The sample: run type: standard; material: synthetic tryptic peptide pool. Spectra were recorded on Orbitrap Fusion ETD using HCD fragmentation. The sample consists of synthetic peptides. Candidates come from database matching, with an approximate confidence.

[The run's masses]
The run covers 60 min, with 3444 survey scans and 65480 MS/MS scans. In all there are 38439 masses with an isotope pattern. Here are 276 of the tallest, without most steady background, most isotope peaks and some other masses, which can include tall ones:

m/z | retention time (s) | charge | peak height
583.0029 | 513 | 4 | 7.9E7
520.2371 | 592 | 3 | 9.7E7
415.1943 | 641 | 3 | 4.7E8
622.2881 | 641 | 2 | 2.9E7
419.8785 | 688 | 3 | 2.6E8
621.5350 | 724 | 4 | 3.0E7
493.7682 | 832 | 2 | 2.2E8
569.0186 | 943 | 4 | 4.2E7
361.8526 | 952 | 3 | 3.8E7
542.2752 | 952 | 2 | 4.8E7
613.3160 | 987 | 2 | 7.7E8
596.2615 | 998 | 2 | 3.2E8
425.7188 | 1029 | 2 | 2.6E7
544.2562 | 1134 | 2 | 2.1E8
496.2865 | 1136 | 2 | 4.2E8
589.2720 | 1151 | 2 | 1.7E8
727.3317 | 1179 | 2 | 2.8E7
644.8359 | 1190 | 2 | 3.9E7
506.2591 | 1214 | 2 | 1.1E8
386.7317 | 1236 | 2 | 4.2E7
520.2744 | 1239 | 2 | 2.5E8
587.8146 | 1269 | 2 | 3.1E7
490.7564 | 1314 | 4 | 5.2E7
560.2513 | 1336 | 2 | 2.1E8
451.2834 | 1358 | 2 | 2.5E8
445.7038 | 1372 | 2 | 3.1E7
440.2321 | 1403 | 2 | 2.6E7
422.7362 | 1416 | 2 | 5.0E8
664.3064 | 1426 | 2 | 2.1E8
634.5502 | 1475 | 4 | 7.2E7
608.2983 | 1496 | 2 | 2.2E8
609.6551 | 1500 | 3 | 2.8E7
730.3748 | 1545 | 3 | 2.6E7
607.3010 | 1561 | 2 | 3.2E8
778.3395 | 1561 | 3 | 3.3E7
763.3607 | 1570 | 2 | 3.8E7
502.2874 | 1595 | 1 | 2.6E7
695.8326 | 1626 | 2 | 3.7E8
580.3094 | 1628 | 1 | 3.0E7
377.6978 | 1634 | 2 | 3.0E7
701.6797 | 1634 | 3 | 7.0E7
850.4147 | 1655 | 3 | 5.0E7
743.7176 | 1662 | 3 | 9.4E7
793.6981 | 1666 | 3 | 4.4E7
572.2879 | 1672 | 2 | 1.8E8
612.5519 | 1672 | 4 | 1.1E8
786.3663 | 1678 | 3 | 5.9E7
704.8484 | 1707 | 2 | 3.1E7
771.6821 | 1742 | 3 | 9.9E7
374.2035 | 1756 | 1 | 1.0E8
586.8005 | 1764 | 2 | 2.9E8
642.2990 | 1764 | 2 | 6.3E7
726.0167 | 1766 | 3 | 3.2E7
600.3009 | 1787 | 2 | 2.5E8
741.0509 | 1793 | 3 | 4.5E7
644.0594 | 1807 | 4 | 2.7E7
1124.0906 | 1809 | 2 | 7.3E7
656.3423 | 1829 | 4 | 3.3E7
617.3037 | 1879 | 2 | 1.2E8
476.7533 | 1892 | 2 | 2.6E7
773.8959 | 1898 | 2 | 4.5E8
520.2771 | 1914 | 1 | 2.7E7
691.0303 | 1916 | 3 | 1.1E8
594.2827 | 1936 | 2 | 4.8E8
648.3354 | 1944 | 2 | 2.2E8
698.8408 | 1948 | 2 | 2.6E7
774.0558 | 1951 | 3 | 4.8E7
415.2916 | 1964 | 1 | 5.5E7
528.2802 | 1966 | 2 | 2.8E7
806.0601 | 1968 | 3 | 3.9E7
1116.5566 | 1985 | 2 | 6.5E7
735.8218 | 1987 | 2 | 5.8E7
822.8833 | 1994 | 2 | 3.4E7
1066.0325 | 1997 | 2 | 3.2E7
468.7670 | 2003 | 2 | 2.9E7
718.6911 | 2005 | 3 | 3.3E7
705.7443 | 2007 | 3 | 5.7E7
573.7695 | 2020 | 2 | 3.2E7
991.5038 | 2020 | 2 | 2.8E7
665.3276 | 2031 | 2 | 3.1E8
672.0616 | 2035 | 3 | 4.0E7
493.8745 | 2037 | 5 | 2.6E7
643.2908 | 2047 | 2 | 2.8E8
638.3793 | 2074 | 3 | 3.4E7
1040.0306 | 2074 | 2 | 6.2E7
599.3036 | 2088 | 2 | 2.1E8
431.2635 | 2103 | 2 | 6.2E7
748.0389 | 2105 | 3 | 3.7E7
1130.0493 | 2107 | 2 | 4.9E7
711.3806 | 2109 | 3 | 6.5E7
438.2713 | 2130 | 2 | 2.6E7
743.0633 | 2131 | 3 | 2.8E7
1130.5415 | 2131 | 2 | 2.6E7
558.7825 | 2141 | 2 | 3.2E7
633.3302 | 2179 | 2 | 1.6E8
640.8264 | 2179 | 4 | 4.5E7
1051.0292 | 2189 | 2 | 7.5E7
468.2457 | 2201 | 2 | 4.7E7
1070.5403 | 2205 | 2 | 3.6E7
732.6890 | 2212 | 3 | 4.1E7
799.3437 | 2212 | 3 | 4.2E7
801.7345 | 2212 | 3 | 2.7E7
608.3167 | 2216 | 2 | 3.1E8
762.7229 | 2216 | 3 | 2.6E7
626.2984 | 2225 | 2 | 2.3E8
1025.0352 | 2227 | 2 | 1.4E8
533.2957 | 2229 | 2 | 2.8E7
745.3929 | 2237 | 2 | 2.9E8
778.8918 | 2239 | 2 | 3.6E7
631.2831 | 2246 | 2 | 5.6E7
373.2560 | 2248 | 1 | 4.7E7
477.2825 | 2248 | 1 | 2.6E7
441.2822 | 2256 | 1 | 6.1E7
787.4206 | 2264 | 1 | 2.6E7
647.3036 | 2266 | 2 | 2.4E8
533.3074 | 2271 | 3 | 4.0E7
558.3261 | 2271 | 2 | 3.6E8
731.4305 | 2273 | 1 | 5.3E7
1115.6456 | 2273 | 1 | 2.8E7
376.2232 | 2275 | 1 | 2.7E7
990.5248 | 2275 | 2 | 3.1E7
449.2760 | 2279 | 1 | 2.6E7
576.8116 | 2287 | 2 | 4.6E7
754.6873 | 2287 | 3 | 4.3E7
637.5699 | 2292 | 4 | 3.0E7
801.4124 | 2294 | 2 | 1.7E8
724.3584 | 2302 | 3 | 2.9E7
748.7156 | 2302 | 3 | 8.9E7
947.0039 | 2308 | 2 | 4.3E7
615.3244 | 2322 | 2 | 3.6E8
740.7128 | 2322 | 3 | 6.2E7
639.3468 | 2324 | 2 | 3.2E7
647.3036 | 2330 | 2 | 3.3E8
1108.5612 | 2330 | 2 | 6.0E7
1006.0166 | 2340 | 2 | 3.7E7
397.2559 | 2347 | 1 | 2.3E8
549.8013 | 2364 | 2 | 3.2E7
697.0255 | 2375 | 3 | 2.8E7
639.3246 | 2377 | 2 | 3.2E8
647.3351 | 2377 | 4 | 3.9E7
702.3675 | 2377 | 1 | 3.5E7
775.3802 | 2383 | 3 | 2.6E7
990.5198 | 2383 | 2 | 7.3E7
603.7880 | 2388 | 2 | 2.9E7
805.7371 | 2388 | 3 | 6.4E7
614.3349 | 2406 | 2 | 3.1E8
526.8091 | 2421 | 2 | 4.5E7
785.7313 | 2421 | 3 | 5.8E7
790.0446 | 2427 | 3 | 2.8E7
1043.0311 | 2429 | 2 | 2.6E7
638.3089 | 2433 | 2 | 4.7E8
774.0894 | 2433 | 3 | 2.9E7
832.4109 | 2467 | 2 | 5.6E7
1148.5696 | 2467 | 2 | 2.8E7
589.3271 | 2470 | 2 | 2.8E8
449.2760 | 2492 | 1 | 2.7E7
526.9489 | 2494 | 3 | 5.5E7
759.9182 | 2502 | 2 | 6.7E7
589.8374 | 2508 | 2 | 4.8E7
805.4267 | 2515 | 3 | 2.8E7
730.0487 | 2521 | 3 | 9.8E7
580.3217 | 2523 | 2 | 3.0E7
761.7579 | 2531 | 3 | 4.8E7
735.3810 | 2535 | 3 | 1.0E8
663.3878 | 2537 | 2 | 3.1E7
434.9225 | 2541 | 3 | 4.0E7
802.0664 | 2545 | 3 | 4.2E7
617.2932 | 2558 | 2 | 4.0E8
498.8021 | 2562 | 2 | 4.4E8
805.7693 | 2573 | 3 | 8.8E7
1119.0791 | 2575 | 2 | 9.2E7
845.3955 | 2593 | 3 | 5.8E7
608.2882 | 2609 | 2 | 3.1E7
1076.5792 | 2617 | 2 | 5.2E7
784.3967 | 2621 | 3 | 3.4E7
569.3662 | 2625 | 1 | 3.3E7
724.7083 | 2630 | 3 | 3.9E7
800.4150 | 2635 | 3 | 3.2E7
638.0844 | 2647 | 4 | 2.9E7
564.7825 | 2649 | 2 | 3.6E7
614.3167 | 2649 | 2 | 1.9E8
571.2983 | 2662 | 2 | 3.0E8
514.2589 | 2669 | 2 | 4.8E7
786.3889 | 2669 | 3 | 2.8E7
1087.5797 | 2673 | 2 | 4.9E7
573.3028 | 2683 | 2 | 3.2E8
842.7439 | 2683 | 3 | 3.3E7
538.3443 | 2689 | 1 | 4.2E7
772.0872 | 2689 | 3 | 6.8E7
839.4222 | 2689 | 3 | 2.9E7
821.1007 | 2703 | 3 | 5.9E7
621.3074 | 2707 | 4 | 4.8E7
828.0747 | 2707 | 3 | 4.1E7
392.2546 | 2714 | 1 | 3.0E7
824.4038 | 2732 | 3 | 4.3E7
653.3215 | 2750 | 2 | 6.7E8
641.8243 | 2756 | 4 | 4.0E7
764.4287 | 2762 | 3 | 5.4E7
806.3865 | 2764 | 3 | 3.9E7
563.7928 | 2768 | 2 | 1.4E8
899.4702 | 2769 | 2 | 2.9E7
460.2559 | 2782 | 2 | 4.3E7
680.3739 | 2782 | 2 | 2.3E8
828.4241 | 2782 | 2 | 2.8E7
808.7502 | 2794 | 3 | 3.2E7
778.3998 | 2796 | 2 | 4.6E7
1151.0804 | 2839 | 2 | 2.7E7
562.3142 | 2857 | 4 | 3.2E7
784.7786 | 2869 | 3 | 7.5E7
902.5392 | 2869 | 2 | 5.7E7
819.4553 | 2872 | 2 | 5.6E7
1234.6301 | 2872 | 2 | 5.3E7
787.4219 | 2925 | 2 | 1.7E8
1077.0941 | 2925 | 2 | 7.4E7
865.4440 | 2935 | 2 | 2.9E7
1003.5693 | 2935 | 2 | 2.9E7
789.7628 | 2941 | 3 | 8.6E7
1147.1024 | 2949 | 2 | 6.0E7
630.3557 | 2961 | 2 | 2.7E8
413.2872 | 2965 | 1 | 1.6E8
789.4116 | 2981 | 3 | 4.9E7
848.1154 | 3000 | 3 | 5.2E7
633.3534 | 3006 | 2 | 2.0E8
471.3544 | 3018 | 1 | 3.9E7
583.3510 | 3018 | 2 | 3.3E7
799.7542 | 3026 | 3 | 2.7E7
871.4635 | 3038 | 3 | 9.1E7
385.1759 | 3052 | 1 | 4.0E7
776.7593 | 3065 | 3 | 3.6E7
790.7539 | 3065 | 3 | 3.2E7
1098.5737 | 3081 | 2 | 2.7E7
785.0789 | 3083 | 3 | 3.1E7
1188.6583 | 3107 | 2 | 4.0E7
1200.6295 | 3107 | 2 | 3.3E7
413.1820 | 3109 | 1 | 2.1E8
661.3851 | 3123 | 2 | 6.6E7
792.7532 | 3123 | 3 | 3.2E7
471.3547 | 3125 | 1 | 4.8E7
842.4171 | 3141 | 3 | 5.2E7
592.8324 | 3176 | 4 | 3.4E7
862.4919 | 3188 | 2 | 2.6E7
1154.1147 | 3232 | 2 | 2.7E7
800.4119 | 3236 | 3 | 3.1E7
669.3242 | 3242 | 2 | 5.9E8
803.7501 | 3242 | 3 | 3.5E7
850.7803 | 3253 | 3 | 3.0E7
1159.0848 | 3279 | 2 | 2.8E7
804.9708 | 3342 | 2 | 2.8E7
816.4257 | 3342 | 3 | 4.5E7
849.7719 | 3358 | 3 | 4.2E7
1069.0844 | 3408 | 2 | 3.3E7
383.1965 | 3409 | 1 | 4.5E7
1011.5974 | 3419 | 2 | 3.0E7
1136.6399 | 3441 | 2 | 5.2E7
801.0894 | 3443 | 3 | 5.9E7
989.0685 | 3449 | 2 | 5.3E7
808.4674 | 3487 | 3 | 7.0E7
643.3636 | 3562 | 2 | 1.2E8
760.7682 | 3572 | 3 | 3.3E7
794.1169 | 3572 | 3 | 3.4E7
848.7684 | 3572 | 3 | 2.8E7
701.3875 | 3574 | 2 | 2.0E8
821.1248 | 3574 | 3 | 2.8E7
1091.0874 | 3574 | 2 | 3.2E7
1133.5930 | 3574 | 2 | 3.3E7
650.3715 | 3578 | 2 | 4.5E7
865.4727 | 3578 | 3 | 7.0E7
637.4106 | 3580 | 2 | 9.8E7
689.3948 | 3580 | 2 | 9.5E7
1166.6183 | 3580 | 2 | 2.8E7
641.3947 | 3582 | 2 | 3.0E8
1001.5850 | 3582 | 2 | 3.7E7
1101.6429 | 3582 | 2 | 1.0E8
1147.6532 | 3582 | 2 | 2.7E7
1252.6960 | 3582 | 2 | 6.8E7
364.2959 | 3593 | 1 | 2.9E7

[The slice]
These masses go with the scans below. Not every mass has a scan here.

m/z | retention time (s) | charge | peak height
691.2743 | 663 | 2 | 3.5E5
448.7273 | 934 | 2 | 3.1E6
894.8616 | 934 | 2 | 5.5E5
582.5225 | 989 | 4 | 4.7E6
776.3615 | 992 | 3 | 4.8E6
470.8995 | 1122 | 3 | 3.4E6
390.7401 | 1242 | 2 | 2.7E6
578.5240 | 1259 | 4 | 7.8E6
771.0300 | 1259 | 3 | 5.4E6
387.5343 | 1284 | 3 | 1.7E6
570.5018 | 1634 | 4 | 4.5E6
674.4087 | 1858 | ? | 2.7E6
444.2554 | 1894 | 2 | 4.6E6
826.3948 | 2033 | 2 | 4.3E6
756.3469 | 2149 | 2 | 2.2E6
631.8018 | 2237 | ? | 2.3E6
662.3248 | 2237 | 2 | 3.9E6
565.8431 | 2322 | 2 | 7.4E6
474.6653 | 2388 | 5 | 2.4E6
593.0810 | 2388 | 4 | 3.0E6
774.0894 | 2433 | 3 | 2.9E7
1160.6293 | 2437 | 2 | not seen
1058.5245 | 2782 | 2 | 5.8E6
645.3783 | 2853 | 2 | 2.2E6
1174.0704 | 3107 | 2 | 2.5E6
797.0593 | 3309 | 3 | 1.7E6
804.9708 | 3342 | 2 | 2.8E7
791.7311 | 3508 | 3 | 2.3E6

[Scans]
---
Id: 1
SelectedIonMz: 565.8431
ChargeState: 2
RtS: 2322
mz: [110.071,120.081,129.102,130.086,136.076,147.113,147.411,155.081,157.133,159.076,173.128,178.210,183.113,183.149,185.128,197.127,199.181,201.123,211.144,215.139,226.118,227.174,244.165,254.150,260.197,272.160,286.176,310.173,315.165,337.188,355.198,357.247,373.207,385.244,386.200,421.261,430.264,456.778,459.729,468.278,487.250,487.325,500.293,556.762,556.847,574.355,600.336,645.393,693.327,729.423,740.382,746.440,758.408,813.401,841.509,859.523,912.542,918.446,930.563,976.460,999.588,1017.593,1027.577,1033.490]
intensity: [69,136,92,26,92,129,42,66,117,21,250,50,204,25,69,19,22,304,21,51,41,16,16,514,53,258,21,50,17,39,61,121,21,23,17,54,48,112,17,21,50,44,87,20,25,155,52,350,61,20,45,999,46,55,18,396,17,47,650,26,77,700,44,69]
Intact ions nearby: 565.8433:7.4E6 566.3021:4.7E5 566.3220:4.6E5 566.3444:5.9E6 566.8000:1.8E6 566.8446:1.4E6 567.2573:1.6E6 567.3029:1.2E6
Fragment assignments:
y1	147.113
y2	260.197
y4	487.325
y5	574.355
y6	645.393
y7	746.440
y8	859.523
y8++	430.264
y9	930.563
y10	1017.593
b2	201.123
b3	272.160
b4	385.244
b8	758.408
y1-H2O	129.102
y1-NH3	130.086
y8-H2O	841.509
y8-H2O++	421.261
y9-H2O++	456.778
y10-H2O	999.588
y10-H2O++	500.293
b2-H2O	183.113
b3-H2O	254.150
b5-H2O	468.278
a2	173.128
a3	244.165
a4	357.247
internal AL-CO	157.133
internal SA	159.076
internal AL	185.128
internal LT-H2O	197.127
internal LL-CO	199.181
internal LT	215.139
internal LL	227.174
internal ALT	286.176
internal SNL	315.165
internal SALT	373.207
internal ASNL	386.200
Candidate sequences:
  ISALTASNLLK | almost certain

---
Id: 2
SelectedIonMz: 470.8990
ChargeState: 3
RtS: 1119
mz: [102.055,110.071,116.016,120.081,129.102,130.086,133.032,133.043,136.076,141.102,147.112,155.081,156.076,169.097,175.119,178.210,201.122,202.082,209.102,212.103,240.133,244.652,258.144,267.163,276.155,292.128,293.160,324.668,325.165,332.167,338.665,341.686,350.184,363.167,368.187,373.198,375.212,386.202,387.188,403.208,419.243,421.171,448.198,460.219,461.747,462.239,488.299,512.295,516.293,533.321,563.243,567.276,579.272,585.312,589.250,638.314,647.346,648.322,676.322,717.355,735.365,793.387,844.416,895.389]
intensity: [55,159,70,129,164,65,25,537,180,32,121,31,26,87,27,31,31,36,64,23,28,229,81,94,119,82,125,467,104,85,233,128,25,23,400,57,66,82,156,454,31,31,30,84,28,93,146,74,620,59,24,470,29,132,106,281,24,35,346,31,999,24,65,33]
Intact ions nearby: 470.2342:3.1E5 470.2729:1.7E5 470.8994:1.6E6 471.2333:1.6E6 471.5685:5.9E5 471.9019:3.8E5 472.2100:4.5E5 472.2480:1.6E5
Fragment assignments:
y1	147.112
y2	276.155
y4	567.276
y5	638.314
y6	735.365
y6++	368.187
y7	895.389
y7++	448.198
b3	332.167
b4	403.208
b5	516.293
b6	676.322
b6++	338.665
b7++	387.188
b8	844.416
y1-H2O	129.102
y1-NH3	130.086
y2-H2O	258.144
y3-H2O	386.202
y6-H2O	717.355
a4	375.212
a5	488.299
a6	648.322
internal PA-CO	141.102
internal PA	169.097
internal HA	209.102
internal YQ	292.128
internal AYQ	363.167
internal PHAL	419.243
internal YQE	421.171
internal PAYQ	460.219
internal PHALC[+57.0215]	579.272
imm. E	102.055
imm. H	110.071
imm. C(cam)	133.043
imm. Y	136.076
Candidate sequences:
  PPHALC[+57.0215]PAYQEK | almost certain

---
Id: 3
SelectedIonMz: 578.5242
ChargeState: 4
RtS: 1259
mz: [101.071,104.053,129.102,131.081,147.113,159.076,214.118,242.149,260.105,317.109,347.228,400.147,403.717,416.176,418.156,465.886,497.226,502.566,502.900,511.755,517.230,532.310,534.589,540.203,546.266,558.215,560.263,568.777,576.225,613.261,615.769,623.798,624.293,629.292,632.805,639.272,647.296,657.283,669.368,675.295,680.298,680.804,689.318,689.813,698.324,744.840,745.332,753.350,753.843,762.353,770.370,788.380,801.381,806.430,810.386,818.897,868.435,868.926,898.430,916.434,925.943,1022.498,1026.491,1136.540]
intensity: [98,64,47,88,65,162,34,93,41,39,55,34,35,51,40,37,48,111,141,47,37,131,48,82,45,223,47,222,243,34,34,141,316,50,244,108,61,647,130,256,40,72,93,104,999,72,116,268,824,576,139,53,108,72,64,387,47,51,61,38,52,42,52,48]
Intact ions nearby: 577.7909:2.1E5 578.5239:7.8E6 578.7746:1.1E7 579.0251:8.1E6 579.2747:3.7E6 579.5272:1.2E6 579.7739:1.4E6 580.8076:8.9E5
Fragment assignments:
y1	147.113
y3	347.228
y5	532.310
y6	669.368
y7	806.430
y7++	403.717
y9	1022.498
y9++	511.755
y10	1136.540
y10++	568.777
y11++	632.805
y12++	698.324
y12+++	465.886
y13++	762.353
y14++	818.897
y14+++	546.266
y15++	868.435
y16++	925.943
y19++	1026.491
b2	159.076
b7	576.225
b8	675.295
b9	788.380
b10	916.434
y1-H2O	129.102
y10-NH3++	560.263
y11-H2O++	623.798
y11-NH3++	624.293
y12-H2O++	689.318
y12-NH3++	689.813
y13-H2O++	753.350
y13-NH3++	753.843
y14-NH3++	810.386
b7-H2O	558.215
b8-H2O	657.283
b9-H2O	770.370
b10-H2O	898.430
a2	131.081
a8	647.296
internal LQ	242.149
internal QM	260.105
internal GGSD	317.109
imm. Q	101.071
imm. M	104.053
y15++ 13C	868.926
Candidate sequences:
  TGTGGSDVLQMQNSEHHGQSIK | almost certain

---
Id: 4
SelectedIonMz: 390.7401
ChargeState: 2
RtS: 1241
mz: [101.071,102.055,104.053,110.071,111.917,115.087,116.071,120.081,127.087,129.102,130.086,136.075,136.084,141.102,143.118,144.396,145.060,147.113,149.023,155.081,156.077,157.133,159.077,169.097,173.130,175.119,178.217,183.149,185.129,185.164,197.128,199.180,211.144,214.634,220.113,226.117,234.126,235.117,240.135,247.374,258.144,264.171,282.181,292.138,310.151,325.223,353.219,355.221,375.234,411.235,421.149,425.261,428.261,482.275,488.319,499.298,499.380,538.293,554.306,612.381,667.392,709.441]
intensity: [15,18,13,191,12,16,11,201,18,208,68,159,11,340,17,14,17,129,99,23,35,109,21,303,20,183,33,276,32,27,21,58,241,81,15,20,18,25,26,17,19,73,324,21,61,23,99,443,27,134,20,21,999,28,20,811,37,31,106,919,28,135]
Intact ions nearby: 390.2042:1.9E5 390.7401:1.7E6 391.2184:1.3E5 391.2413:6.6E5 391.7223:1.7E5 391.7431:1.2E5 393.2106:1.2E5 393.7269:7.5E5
Fragment assignments:
y1	175.119
y4	428.261
y4++	214.634
y5	499.298
y6	612.381
y7	709.441
y7++	355.221
b2	169.097
b3	282.181
b4	353.219
y4-NH3	411.235
y5-NH3	482.275
b3-H2O	264.171
a2	141.102
a4	325.223
internal PG-CO	127.087
internal PG	155.081
internal LA-CO	157.133
internal PL-CO	183.149
internal LA	185.129
internal PL	211.144
internal APG	226.117
Candidate sequences:
  APLAPGVR | almost certain

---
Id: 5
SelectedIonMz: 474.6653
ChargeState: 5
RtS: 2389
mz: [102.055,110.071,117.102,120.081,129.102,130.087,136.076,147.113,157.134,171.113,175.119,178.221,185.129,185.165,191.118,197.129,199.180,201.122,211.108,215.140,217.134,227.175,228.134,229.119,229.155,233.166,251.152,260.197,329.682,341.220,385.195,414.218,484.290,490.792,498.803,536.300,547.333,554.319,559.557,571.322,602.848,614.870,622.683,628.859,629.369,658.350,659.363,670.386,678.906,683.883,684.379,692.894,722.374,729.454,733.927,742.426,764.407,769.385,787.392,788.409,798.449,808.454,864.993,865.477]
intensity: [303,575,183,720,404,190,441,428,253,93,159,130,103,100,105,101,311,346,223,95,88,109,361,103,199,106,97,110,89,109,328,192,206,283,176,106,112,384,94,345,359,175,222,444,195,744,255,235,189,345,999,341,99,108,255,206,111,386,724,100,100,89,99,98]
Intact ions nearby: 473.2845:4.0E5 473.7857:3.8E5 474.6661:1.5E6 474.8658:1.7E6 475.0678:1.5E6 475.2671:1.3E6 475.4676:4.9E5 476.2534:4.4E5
Fragment assignments:
y1	147.113
y2	260.197
y4	484.290
y5	571.322
y6	658.350
y6++	329.682
y7	787.392
y14++	808.454
y15++	864.993
y16+++	622.683
b2	228.134
b3	341.220
b12++	742.426
y1-H2O	129.102
y1-NH3	130.087
y7-H2O	769.385
y7-H2O++	385.195
b2-NH3	211.108
b12-NH3++	733.927
internal LS	201.122
internal VE	229.119
internal HL	251.152
internal LYH	414.218
imm. E	102.055
imm. H	110.071
imm. Y	136.076
y6 13C	659.363
Candidate sequences:
  VQLYHLSLRLPYVESSSHLK | almost certain

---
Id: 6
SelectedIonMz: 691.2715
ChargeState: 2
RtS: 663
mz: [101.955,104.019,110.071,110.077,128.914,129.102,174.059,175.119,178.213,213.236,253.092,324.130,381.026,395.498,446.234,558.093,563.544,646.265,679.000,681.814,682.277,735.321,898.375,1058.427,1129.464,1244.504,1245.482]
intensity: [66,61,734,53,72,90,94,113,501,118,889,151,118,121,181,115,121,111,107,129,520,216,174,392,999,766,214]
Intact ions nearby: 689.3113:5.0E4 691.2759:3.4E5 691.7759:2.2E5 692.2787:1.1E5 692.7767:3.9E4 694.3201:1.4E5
Fragment assignments:
y1	175.119
y4	446.234
y7	735.321
y8	898.375
y9	1058.427
y10	1129.464
y11	1244.504
b2	253.092
b3	324.130
precursor-H2O++	682.277
imm. H	110.071
Candidate sequences:
  HDAC[+57.0215]YSSDEAAR | highly likely

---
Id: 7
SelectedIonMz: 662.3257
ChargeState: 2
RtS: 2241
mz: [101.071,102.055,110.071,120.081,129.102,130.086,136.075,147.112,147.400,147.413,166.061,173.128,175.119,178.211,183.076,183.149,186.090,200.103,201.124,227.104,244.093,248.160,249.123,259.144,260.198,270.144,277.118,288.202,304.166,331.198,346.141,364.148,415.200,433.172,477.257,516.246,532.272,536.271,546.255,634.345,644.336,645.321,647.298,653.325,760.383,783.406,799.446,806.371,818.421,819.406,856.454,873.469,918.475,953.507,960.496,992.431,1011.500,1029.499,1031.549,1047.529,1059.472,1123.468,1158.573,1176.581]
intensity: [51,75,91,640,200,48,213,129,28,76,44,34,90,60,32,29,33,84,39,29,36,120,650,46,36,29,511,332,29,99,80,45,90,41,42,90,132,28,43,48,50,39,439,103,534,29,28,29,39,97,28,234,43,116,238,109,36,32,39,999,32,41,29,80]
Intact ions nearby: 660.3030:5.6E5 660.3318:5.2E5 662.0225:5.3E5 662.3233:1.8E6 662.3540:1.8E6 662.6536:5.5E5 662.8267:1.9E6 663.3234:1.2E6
Fragment assignments:
y1	175.119
y2	288.202
y4	532.272
y5	647.298
y6	760.383
y7	873.469
y8	960.496
y9	1047.529
y10	1176.581
b2	277.118
b3	364.148
b3-H2O	346.141
b4-H2O	433.172
b5-H2O	546.255
a2	249.123
precursor-H2O++	653.325
internal SL-CO	173.128
internal SL	201.124
imm. E	102.055
imm. F	120.081
Candidate sequences:
  FESSLIDEDLR | almost certain

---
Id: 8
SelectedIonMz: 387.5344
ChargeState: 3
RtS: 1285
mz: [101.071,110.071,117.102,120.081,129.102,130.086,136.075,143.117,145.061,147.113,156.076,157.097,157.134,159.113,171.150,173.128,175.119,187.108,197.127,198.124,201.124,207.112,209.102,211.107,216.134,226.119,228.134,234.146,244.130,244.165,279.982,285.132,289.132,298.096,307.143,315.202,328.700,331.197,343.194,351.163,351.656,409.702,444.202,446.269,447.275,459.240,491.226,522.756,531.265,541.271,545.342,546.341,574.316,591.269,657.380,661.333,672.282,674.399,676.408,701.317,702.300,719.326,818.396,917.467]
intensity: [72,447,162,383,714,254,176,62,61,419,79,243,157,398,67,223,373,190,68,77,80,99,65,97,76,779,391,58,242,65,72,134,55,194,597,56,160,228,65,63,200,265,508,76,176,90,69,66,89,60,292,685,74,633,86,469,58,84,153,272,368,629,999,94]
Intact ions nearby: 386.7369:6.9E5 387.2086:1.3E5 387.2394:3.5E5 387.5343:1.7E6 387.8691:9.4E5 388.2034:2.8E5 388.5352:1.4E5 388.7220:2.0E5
Fragment assignments:
y1	147.113
y2	307.143
y3	444.202
y4	591.269
y5	719.326
y6	818.396
y6++	409.702
y7	917.467
y7++	459.240
y9++	531.265
b2	157.097
b3	244.130
b4	343.194
y1-NH3	130.086
y2-H2O	289.132
y5-NH3	702.300
y5-NH3++	351.656
y9-NH3++	522.756
b3-H2O	226.119
a2	129.102
a3	216.134
a4	315.202
internal GS	145.061
internal SV-CO	159.113
internal SV	187.108
internal VQ	228.134
internal FH	285.132
internal HC[+57.0215]	298.096
imm. Q	101.071
imm. H	110.071
imm. F	120.081
Candidate sequences:
  VGSVVQFHC[+57.0215]K | almost certain

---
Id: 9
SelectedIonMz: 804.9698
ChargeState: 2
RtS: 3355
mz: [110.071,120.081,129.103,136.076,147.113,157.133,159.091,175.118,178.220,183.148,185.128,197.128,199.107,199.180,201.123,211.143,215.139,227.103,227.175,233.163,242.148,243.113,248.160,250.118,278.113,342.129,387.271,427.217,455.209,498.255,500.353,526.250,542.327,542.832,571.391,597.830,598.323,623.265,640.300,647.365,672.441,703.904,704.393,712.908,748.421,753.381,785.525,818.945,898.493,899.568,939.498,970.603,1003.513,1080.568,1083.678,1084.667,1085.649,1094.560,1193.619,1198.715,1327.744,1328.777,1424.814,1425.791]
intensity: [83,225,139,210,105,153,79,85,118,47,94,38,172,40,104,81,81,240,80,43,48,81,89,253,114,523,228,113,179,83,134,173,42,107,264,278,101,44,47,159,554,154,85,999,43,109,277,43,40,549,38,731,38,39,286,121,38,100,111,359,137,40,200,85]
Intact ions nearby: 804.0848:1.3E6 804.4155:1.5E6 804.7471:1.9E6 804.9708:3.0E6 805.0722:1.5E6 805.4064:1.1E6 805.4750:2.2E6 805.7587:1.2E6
Fragment assignments:
y3	387.271
y4	500.353
y5	571.391
y6	672.441
y7	785.525
y8	899.568
y9	970.603
y10	1083.678
y11	1198.715
y12	1327.744
y13	1424.814
y13++	712.908
y14++	748.421
b2	185.128
b5	526.250
y13-H2O++	703.904
y13-NH3++	704.393
a2	157.133
a5	498.255
internal LT-H2O	197.128
internal PE-CO	199.107
internal LT	215.139
internal PE	227.103
internal PED	342.129
internal PEDL	455.209
internal PEDLAN	640.300
y10 13C	1084.667
Candidate sequences:
  LAPEDLANLTALRVL | almost certain

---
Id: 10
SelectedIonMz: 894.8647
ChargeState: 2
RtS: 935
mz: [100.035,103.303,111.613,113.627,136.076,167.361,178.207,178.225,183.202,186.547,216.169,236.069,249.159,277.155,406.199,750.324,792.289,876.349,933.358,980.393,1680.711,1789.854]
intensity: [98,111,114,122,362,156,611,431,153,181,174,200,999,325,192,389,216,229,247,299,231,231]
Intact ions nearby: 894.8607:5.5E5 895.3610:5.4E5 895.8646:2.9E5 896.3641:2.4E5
Fragment assignments:
y2	236.069
y7	750.324
y9	980.393
b2	277.155
b3	406.199
b6-NH3	792.289
a2	249.159
imm. Y	136.076
Candidate sequences:
  LYEC[+57.0215]NETEKTGNNGC[+57.0215] | highly likely

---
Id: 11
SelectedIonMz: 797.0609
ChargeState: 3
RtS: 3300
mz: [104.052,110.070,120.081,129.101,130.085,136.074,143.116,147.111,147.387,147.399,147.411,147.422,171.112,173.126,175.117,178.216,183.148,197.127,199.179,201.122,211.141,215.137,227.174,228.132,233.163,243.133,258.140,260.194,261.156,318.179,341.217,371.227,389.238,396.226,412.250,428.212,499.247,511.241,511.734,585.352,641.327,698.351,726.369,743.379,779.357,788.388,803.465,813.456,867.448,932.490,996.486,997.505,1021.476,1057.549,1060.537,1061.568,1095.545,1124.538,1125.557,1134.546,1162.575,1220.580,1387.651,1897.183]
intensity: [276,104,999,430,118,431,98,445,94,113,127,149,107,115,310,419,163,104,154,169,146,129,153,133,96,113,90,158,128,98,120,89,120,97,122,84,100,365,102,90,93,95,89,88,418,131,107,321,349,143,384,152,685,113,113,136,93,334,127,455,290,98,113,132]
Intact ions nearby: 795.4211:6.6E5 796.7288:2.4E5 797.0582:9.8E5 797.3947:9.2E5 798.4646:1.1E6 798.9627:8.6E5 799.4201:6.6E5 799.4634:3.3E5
Fragment assignments:
y1	147.111
y2	260.194
y3	389.238
y7	867.448
y8	996.486
y9	1124.538
b2	243.133
b7	743.379
b9	1021.476
b9++	511.241
b10	1134.546
y1-H2O	129.101
y1-NH3	130.085
y3-H2O	371.227
y7-CH4SO	803.465
y8-CH4SO	932.490
b7-NH3	726.369
a2	215.137
internal EK	258.140
imm. M	104.052
imm. F	120.081
imm. Y	136.074
b9++ 13C	511.734
y8 13C	997.505
y9 13C	1125.557
Candidate sequences:
  LEEKTAAYDIMQEFM[+15.9949]ALELK | almost certain

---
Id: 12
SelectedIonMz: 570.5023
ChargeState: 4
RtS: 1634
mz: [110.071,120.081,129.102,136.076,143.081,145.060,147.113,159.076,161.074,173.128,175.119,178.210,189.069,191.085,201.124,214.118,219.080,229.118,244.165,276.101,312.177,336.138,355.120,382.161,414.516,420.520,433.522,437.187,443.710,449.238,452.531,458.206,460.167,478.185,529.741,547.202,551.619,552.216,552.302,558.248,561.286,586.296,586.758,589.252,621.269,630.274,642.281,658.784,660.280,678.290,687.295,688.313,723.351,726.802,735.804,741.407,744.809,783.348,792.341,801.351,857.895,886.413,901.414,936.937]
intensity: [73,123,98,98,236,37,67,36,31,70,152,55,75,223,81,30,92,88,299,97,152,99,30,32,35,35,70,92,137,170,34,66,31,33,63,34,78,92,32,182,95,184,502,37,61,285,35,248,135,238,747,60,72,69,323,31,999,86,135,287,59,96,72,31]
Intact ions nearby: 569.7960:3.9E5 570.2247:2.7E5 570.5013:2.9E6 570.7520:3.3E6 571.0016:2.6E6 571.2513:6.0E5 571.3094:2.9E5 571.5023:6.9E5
Fragment assignments:
y1	175.119
y2	312.177
y3	449.238
y4	586.296
y5	723.351
y6	886.413
y6++	443.710
y8++	529.741
y9++	558.248
y10++	586.758
y11++	630.274
y11+++	420.520
y12++	658.784
y13++	687.295
y14++	744.809
y15++	801.351
y16++	857.895
y17++	901.414
y18++	936.937
b2	219.080
b3	276.101
b5	478.185
b7	678.290
y11-H2O++	621.269
y14-H2O++	735.804
y15-H2O++	792.341
b5-H2O	460.167
b6-H2O	547.202
b7-H2O	660.280
a2	191.085
internal GS	145.060
internal AS	159.076
internal MG-CO	161.074
internal SL-CO	173.128
internal MG	189.069
internal SL	201.124
internal LD	229.118
imm. H	110.071
imm. Y	136.076
Candidate sequences:
  SMGMASLLDGGSGGGDYHHHHR | almost certain

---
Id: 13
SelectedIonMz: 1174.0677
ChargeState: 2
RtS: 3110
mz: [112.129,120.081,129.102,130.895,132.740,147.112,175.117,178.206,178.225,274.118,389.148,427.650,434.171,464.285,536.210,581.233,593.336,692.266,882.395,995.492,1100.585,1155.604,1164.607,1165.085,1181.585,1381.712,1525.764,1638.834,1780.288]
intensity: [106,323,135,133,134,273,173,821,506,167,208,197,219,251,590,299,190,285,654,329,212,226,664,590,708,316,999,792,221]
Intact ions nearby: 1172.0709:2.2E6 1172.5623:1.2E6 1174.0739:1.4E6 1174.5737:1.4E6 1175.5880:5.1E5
Fragment assignments:
y1	147.112
y4	464.285
y5	593.336
y7	882.395
y8	995.492
y10	1181.585
y12	1381.712
y14	1525.764
y15	1638.834
b4	434.171
b5	581.233
y1-H2O	129.102
b6-NH3	692.266
precursor-H2O++	1165.085
internal IC[+57.0215]	274.118
imm. F	120.081
Candidate sequences:
  FGDNFQLGSSISVIC[+57.0215]EEGFIK | almost certain

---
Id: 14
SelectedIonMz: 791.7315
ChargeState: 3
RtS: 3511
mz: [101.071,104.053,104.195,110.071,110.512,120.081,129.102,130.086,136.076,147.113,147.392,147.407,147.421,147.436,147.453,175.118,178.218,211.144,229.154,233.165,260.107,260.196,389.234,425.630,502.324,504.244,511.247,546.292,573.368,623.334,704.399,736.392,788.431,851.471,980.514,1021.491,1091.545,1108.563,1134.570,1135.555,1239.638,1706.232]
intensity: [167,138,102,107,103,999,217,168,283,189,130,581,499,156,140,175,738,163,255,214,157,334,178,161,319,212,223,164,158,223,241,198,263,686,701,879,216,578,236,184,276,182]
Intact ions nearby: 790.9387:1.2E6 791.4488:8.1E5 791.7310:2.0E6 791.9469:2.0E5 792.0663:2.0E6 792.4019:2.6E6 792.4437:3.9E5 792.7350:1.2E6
Relative to scan 11, the neutral mass is about 15.99 Da lighter. The peaks in common include that scan's b9, b9++, b10, y1, y2 and y3. Shifted by that mass: that scan's y7 to 851.471, y8 to 980.514, y9 to 1108.563.
Fragment assignments:
y1	147.113
y2	260.196
y3	389.234
y4	502.324
y5	573.368
y6	704.399
y7	851.471
y8	980.514
y9	1108.563
y10	1239.638
b9	1021.491
b9++	511.247
b10	1134.570
y1-H2O	129.102
y1-NH3	130.086
y9-NH3	1091.545
internal MQ	260.107
imm. Q	101.071
imm. M	104.053
imm. F	120.081
imm. Y	136.076
b10 13C	1135.555
Candidate sequences:
  LEEKTAAYDIMQEFMALELK | almost certain

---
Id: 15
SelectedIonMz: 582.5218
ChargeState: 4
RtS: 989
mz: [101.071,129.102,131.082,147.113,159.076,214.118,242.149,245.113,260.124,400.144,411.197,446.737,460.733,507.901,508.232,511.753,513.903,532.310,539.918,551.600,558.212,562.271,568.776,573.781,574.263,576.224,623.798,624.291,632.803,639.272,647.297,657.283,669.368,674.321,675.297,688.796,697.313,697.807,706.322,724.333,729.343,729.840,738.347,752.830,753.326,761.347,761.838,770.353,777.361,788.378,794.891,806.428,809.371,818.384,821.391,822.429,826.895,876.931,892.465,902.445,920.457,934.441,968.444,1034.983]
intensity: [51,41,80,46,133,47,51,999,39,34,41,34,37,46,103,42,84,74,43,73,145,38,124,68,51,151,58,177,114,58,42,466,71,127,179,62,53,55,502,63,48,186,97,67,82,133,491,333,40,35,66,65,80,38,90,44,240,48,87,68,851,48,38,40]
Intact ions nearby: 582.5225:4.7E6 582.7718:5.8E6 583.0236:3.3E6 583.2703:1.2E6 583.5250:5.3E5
Compared with scan 3, this peptide measures about 15.99 Da heavier. Shared peaks include that scan's b9, y1, y5, y6, y7, y9++, y10++ and y11++. Shifted by that mass, divided by the ion's charge: that scan's y12++ to 706.322, y13++ to 770.353, y14++ to 826.895, y14+++ to 551.600.
Fragment assignments:
y1	147.113
y5	532.310
y6	669.368
y7	806.428
y9++	511.753
y10++	568.776
y11++	632.803
y12++	706.322
y13++	770.353
y13+++	513.903
y14++	826.895
y14+++	551.600
b2	159.076
b3	260.124
b7	576.224
b8	675.297
b9	788.378
y1-H2O	129.102
y11-H2O++	623.798
y11-NH3++	624.291
y12-CH4SO++	674.321
y12-H2O++	697.313
y12-NH3++	697.807
y13-CH4SO++	738.347
y13-H2O++	761.347
y13-NH3++	761.838
y14-CH4SO++	794.891
y14-NH3++	818.384
y17-H2O++	968.444
b7-H2O	558.212
b8-H2O	657.283
a2	131.082
a8	647.297
internal LQ	242.149
imm. Q	101.071
Candidate sequences:
  TGTGGSDVLQM[+15.9949]QNSEHHGQSIK | almost certain

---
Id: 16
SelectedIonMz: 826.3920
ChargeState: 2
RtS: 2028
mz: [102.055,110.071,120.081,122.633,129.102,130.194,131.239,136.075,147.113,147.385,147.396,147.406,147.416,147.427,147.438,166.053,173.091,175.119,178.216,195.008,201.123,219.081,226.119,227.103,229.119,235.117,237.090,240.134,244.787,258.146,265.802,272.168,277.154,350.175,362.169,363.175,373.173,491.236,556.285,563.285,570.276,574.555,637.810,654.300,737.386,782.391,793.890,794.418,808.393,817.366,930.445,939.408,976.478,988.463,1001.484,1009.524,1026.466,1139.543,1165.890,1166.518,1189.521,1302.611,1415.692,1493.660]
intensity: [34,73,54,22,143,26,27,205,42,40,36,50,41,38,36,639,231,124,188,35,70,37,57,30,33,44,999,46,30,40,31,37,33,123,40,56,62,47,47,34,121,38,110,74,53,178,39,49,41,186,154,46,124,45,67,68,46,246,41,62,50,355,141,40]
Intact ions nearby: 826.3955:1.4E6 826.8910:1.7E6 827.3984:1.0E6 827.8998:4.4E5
Fragment assignments:
y1	166.053
y2	237.090
y3	350.175
y9	1166.518
b2	201.123
b3	258.146
b9	976.478
b10	1139.543
b10++	570.276
b11	1302.611
b12	1415.692
y1-CH4SO	102.055
y2-CH4SO	173.091
y2-H2O	219.081
b3-H2O	240.134
internal LD	229.119
internal PH	235.117
internal YI	277.154
internal PHQ	363.175
internal SGLD	373.173
internal PHQQ	491.236
internal PHQQY	654.300
internal PHQQYY	817.366
imm. H	110.071
imm. Y	136.075
Candidate sequences:
  ISGLDPHQQYYIAM[+15.9949] | almost certain

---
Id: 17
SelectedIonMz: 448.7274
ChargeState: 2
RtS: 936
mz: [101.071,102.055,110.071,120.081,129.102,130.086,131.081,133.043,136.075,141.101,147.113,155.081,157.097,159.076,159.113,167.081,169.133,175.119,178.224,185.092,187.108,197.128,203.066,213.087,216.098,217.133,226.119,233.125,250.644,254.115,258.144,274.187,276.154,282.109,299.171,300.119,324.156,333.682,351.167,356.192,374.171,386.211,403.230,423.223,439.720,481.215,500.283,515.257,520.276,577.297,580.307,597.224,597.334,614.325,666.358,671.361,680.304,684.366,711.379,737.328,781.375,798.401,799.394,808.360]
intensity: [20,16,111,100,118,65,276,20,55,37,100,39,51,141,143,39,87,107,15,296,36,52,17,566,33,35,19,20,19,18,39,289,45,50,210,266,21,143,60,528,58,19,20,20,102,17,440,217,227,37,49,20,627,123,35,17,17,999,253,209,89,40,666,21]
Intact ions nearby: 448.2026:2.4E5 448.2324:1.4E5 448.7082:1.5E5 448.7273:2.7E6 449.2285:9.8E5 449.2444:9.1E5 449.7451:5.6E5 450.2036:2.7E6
Fragment assignments:
y1	175.119
y2	274.187
y3	403.230
y4	500.283
y4++	250.644
y5	597.334
y5++	299.171
y6	684.366
y7	799.394
b2	213.087
b3	300.119
y5-NH3	580.307
y6-H2O	666.358
y6-H2O++	333.682
y7-H2O	781.375
b3-H2O	282.109
a2	185.092
precursor-H2O++	439.720
internal DS	203.066
internal PPE	324.156
internal PPEV	423.223
imm. E	102.055
Candidate sequences:
  PDSPPEVR | almost certain

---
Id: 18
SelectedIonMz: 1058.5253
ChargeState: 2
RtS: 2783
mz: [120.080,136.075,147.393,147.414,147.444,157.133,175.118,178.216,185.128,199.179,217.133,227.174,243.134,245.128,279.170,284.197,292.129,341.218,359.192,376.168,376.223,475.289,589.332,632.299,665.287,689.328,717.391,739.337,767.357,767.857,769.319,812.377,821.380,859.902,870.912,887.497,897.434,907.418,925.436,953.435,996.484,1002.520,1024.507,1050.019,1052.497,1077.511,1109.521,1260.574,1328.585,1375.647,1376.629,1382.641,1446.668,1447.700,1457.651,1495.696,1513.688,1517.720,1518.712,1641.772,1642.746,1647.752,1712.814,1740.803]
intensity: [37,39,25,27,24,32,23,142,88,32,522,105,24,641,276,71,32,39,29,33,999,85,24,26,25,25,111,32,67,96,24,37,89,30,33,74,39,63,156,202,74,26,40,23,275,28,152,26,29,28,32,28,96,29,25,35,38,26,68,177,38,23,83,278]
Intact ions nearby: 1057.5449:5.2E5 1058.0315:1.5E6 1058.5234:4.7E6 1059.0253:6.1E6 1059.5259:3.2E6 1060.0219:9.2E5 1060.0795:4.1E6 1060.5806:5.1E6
Fragment assignments:
y2	279.170
y3	376.223
y4	475.289
b2	185.128
b10	953.435
b11	1052.497
b12	1109.521
b14++	632.299
b16	1513.688
b17++	821.380
b18	1740.803
b18++	870.912
b16-H2O	1495.696
b17-H2O++	812.377
a2	157.133
a10	925.436
a11	1024.507
a18	1712.814
precursor-NH3++	1050.019
internal PF-CO	217.133
internal PF	245.128
internal YQ	292.129
imm. F	120.080
imm. Y	136.075
Candidate sequences:
  LAEGGSTEAHVGPGSYQVPFL | highly likely

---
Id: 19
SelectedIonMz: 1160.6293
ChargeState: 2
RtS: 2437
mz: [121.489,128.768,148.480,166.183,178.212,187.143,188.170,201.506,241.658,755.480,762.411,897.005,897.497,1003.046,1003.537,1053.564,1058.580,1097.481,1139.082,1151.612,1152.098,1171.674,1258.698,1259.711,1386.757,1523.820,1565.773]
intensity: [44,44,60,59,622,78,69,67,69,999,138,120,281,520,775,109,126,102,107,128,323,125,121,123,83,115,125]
Fragment assignments:
y7	755.480
y10	1058.580
y11	1171.674
y12	1258.698
y13	1386.757
y14	1523.820
y14++	762.411
y17++	897.005
y19++	1003.046
y20++	1053.564
b15	1565.773
a2	187.143
precursor-H2O++	1151.612
precursor-NH3++	1152.098
y19++ 13C	1003.537
y12 13C	1259.711
Candidate sequences:
  TITPDVGLHQSLTSDPTVAVLR | highly likely

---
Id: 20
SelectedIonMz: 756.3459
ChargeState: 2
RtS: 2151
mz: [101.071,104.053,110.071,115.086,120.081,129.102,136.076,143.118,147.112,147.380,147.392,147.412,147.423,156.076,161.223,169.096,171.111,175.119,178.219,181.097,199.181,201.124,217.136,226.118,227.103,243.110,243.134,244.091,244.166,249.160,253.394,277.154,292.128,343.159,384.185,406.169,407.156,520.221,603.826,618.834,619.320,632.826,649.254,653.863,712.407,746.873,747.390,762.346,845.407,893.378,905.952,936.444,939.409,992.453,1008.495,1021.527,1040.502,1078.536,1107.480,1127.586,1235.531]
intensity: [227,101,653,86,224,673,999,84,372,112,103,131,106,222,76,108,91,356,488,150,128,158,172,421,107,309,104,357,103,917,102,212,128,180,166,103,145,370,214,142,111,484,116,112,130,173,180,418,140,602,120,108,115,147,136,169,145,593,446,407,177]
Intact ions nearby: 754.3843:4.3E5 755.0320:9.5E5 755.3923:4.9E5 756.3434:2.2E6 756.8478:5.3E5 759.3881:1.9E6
Fragment assignments:
y1	156.076
y2	243.110
y3	406.169
y5	649.254
y6	762.346
y7	893.378
y9	1107.480
y10	1235.531
b2	277.154
b5	619.320
b8	992.453
b7-H2O	845.407
a2	249.160
internal LE	243.134
internal QD	244.091
internal YQ	292.128
internal QDV	343.159
internal YQD	407.156
imm. Q	101.071
imm. M	104.053
imm. H	110.071
imm. Y	136.076
Candidate sequences:
  LYQDVMLENYSH | almost certain

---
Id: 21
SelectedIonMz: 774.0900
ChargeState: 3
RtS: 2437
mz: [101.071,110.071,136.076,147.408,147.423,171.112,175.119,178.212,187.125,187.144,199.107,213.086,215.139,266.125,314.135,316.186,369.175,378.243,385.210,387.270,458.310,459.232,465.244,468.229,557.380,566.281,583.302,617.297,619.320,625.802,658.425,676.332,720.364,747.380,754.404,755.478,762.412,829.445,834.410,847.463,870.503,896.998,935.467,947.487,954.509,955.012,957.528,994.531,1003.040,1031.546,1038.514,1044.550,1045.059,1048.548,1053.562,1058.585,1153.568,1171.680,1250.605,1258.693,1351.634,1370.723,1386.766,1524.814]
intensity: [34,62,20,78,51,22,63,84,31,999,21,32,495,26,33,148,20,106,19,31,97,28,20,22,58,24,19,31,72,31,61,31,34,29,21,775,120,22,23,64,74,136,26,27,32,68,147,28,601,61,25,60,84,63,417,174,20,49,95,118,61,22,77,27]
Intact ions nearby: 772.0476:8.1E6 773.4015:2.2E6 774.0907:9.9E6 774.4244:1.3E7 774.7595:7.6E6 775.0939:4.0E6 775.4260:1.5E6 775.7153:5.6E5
Same neutral mass as scan 19, in a different charge state and at about the same time. Recurring here: scan 19's y10, y11, y12, y13, y14++, y17++, y19++ and y20++.
Fragment assignments:
y1	175.119
y3	387.270
y4	458.310
y5	557.380
y6	658.425
y7	755.478
y7++	378.243
y8	870.503
y9	957.528
y10	1058.585
y11	1171.680
y12	1258.693
y13	1386.766
y14++	762.412
y16++	847.463
y17++	896.998
y18++	954.509
y19++	1003.040
y20++	1053.562
b2	215.139
b3	316.186
y19-NH3++	994.531
y20-NH3++	1045.059
b10-H2O	1044.550
a2	187.144
internal GL	171.112
internal TP	199.107
internal PD	213.086
internal HQ	266.125
internal TPD	314.135
internal PDVG	369.175
internal DVGL	385.210
internal PDVGLH	619.320
imm. Q	101.071
imm. H	110.071
y18++ 13C	955.012
Candidate sequences:
  TITPDVGLHQSLTSDPTVAVLR | almost certain

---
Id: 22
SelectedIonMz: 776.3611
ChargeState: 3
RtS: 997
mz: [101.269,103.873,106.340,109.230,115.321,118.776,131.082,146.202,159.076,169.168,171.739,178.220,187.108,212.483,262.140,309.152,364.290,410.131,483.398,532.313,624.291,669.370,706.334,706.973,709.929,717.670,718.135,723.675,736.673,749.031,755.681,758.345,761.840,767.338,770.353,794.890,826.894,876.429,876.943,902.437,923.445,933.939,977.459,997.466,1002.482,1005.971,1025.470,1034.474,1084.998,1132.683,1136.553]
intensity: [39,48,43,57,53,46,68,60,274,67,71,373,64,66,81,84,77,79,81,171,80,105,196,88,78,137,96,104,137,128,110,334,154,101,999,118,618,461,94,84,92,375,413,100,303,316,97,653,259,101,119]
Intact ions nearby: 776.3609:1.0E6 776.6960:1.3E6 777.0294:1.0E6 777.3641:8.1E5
The same neutral mass as scan 15, in a different charge state and at about the same time. Recurring here: scan 15's b2, y5, y6, y12++, y13++ and y14++.
Fragment assignments:
y5	532.313
y6	669.370
y10	1136.553
y12++	706.334
y13++	770.353
y14++	826.894
y15++	876.429
y16++	933.939
y17++	977.459
y18++	1005.971
y20++	1084.998
y20+++	723.675
b2	159.076
y11-NH3++	624.291
y13-NH3++	761.840
y14-CH4SO++	794.890
y18-NH3++	997.466
a2	131.082
y15++ 13C	876.943
Candidate sequences:
  TGTGGSDVLQM[+15.9949]QNSEHHGQSIK | almost certain

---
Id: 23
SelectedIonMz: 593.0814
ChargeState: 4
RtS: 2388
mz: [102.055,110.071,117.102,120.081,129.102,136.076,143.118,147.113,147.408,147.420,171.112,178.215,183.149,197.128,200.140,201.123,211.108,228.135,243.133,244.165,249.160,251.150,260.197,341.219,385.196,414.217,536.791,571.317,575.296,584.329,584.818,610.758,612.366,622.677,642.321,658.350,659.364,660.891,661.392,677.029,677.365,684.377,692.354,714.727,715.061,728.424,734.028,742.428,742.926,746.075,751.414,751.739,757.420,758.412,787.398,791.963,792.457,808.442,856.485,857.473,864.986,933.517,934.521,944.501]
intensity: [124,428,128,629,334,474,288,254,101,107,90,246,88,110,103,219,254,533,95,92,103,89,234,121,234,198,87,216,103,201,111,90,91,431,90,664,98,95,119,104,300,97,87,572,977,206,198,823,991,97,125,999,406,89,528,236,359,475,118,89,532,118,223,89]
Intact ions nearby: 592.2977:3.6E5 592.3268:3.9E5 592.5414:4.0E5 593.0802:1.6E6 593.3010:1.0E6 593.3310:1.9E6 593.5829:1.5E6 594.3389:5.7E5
Same neutral mass as scan 5, at another charge and at about the same time. The peaks in common include that scan's y1, y2, y5, y6, y7, y14++, y15++ and y16+++.
Fragment assignments:
y1	147.113
y2	260.197
y5	571.317
y6	658.350
y7	787.398
y14++	808.442
y15++	864.986
y16++	933.517
y16+++	622.677
y17+++	677.029
y18+++	714.727
y19+++	757.420
b2	228.135
b3	341.219
b10++	612.366
b11++	660.891
b12++	742.428
b13++	791.963
b14++	856.485
y1-H2O	129.102
y7-H2O++	385.196
b2-NH3	211.108
b16-H2O++	934.521
a2	200.140
internal LS	201.123
internal HL	251.150
internal LYH	414.217
imm. E	102.055
imm. H	110.071
imm. Y	136.076
y6 13C	659.364
b11++ 13C	661.392
y18+++ 13C	715.061
b12++ 13C	742.926
b13++ 13C	792.457
Candidate sequences:
  VQLYHLSLRLPYVESSSHLK | almost certain

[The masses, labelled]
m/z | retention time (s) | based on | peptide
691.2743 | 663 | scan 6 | HDAC[+57.0215]YSSDEAAR
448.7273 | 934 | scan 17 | PDSPPEVR
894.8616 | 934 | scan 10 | LYEC[+57.0215]NETEKTGNNGC[+57.0215]
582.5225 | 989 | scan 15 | TGTGGSDVLQM[+15.9949]QNSEHHGQSIK
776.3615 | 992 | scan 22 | TGTGGSDVLQM[+15.9949]QNSEHHGQSIK
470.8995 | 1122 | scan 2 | PPHALC[+57.0215]PAYQEK
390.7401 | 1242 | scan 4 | APLAPGVR
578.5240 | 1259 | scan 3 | TGTGGSDVLQMQNSEHHGQSIK
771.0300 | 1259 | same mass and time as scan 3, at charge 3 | TGTGGSDVLQMQNSEHHGQSIK
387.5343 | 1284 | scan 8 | VGSVVQFHC[+57.0215]K
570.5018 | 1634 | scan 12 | SMGMASLLDGGSGGGDYHHHHR
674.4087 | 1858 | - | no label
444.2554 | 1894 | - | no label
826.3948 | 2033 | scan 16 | ISGLDPHQQYYIAM[+15.9949]
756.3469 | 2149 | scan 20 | LYQDVMLENYSH
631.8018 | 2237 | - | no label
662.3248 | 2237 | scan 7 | FESSLIDEDLR
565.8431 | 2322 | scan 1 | ISALTASNLLK
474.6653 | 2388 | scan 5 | VQLYHLSLRLPYVESSSHLK
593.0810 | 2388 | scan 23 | VQLYHLSLRLPYVESSSHLK
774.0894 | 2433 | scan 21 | TITPDVGLHQSLTSDPTVAVLR
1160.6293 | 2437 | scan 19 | TITPDVGLHQSLTSDPTVAVLR
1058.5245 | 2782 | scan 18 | LAEGGSTEAHVGPGSYQVPFL
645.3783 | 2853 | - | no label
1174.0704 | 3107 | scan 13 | FGDNFQLGSSISVIC[+57.0215]EEGFIK
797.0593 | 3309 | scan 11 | LEEKTAAYDIMQEFM[+15.9949]ALELK
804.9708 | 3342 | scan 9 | LAPEDLANLTALRVL
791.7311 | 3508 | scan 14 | LEEKTAAYDIMQEFMALELK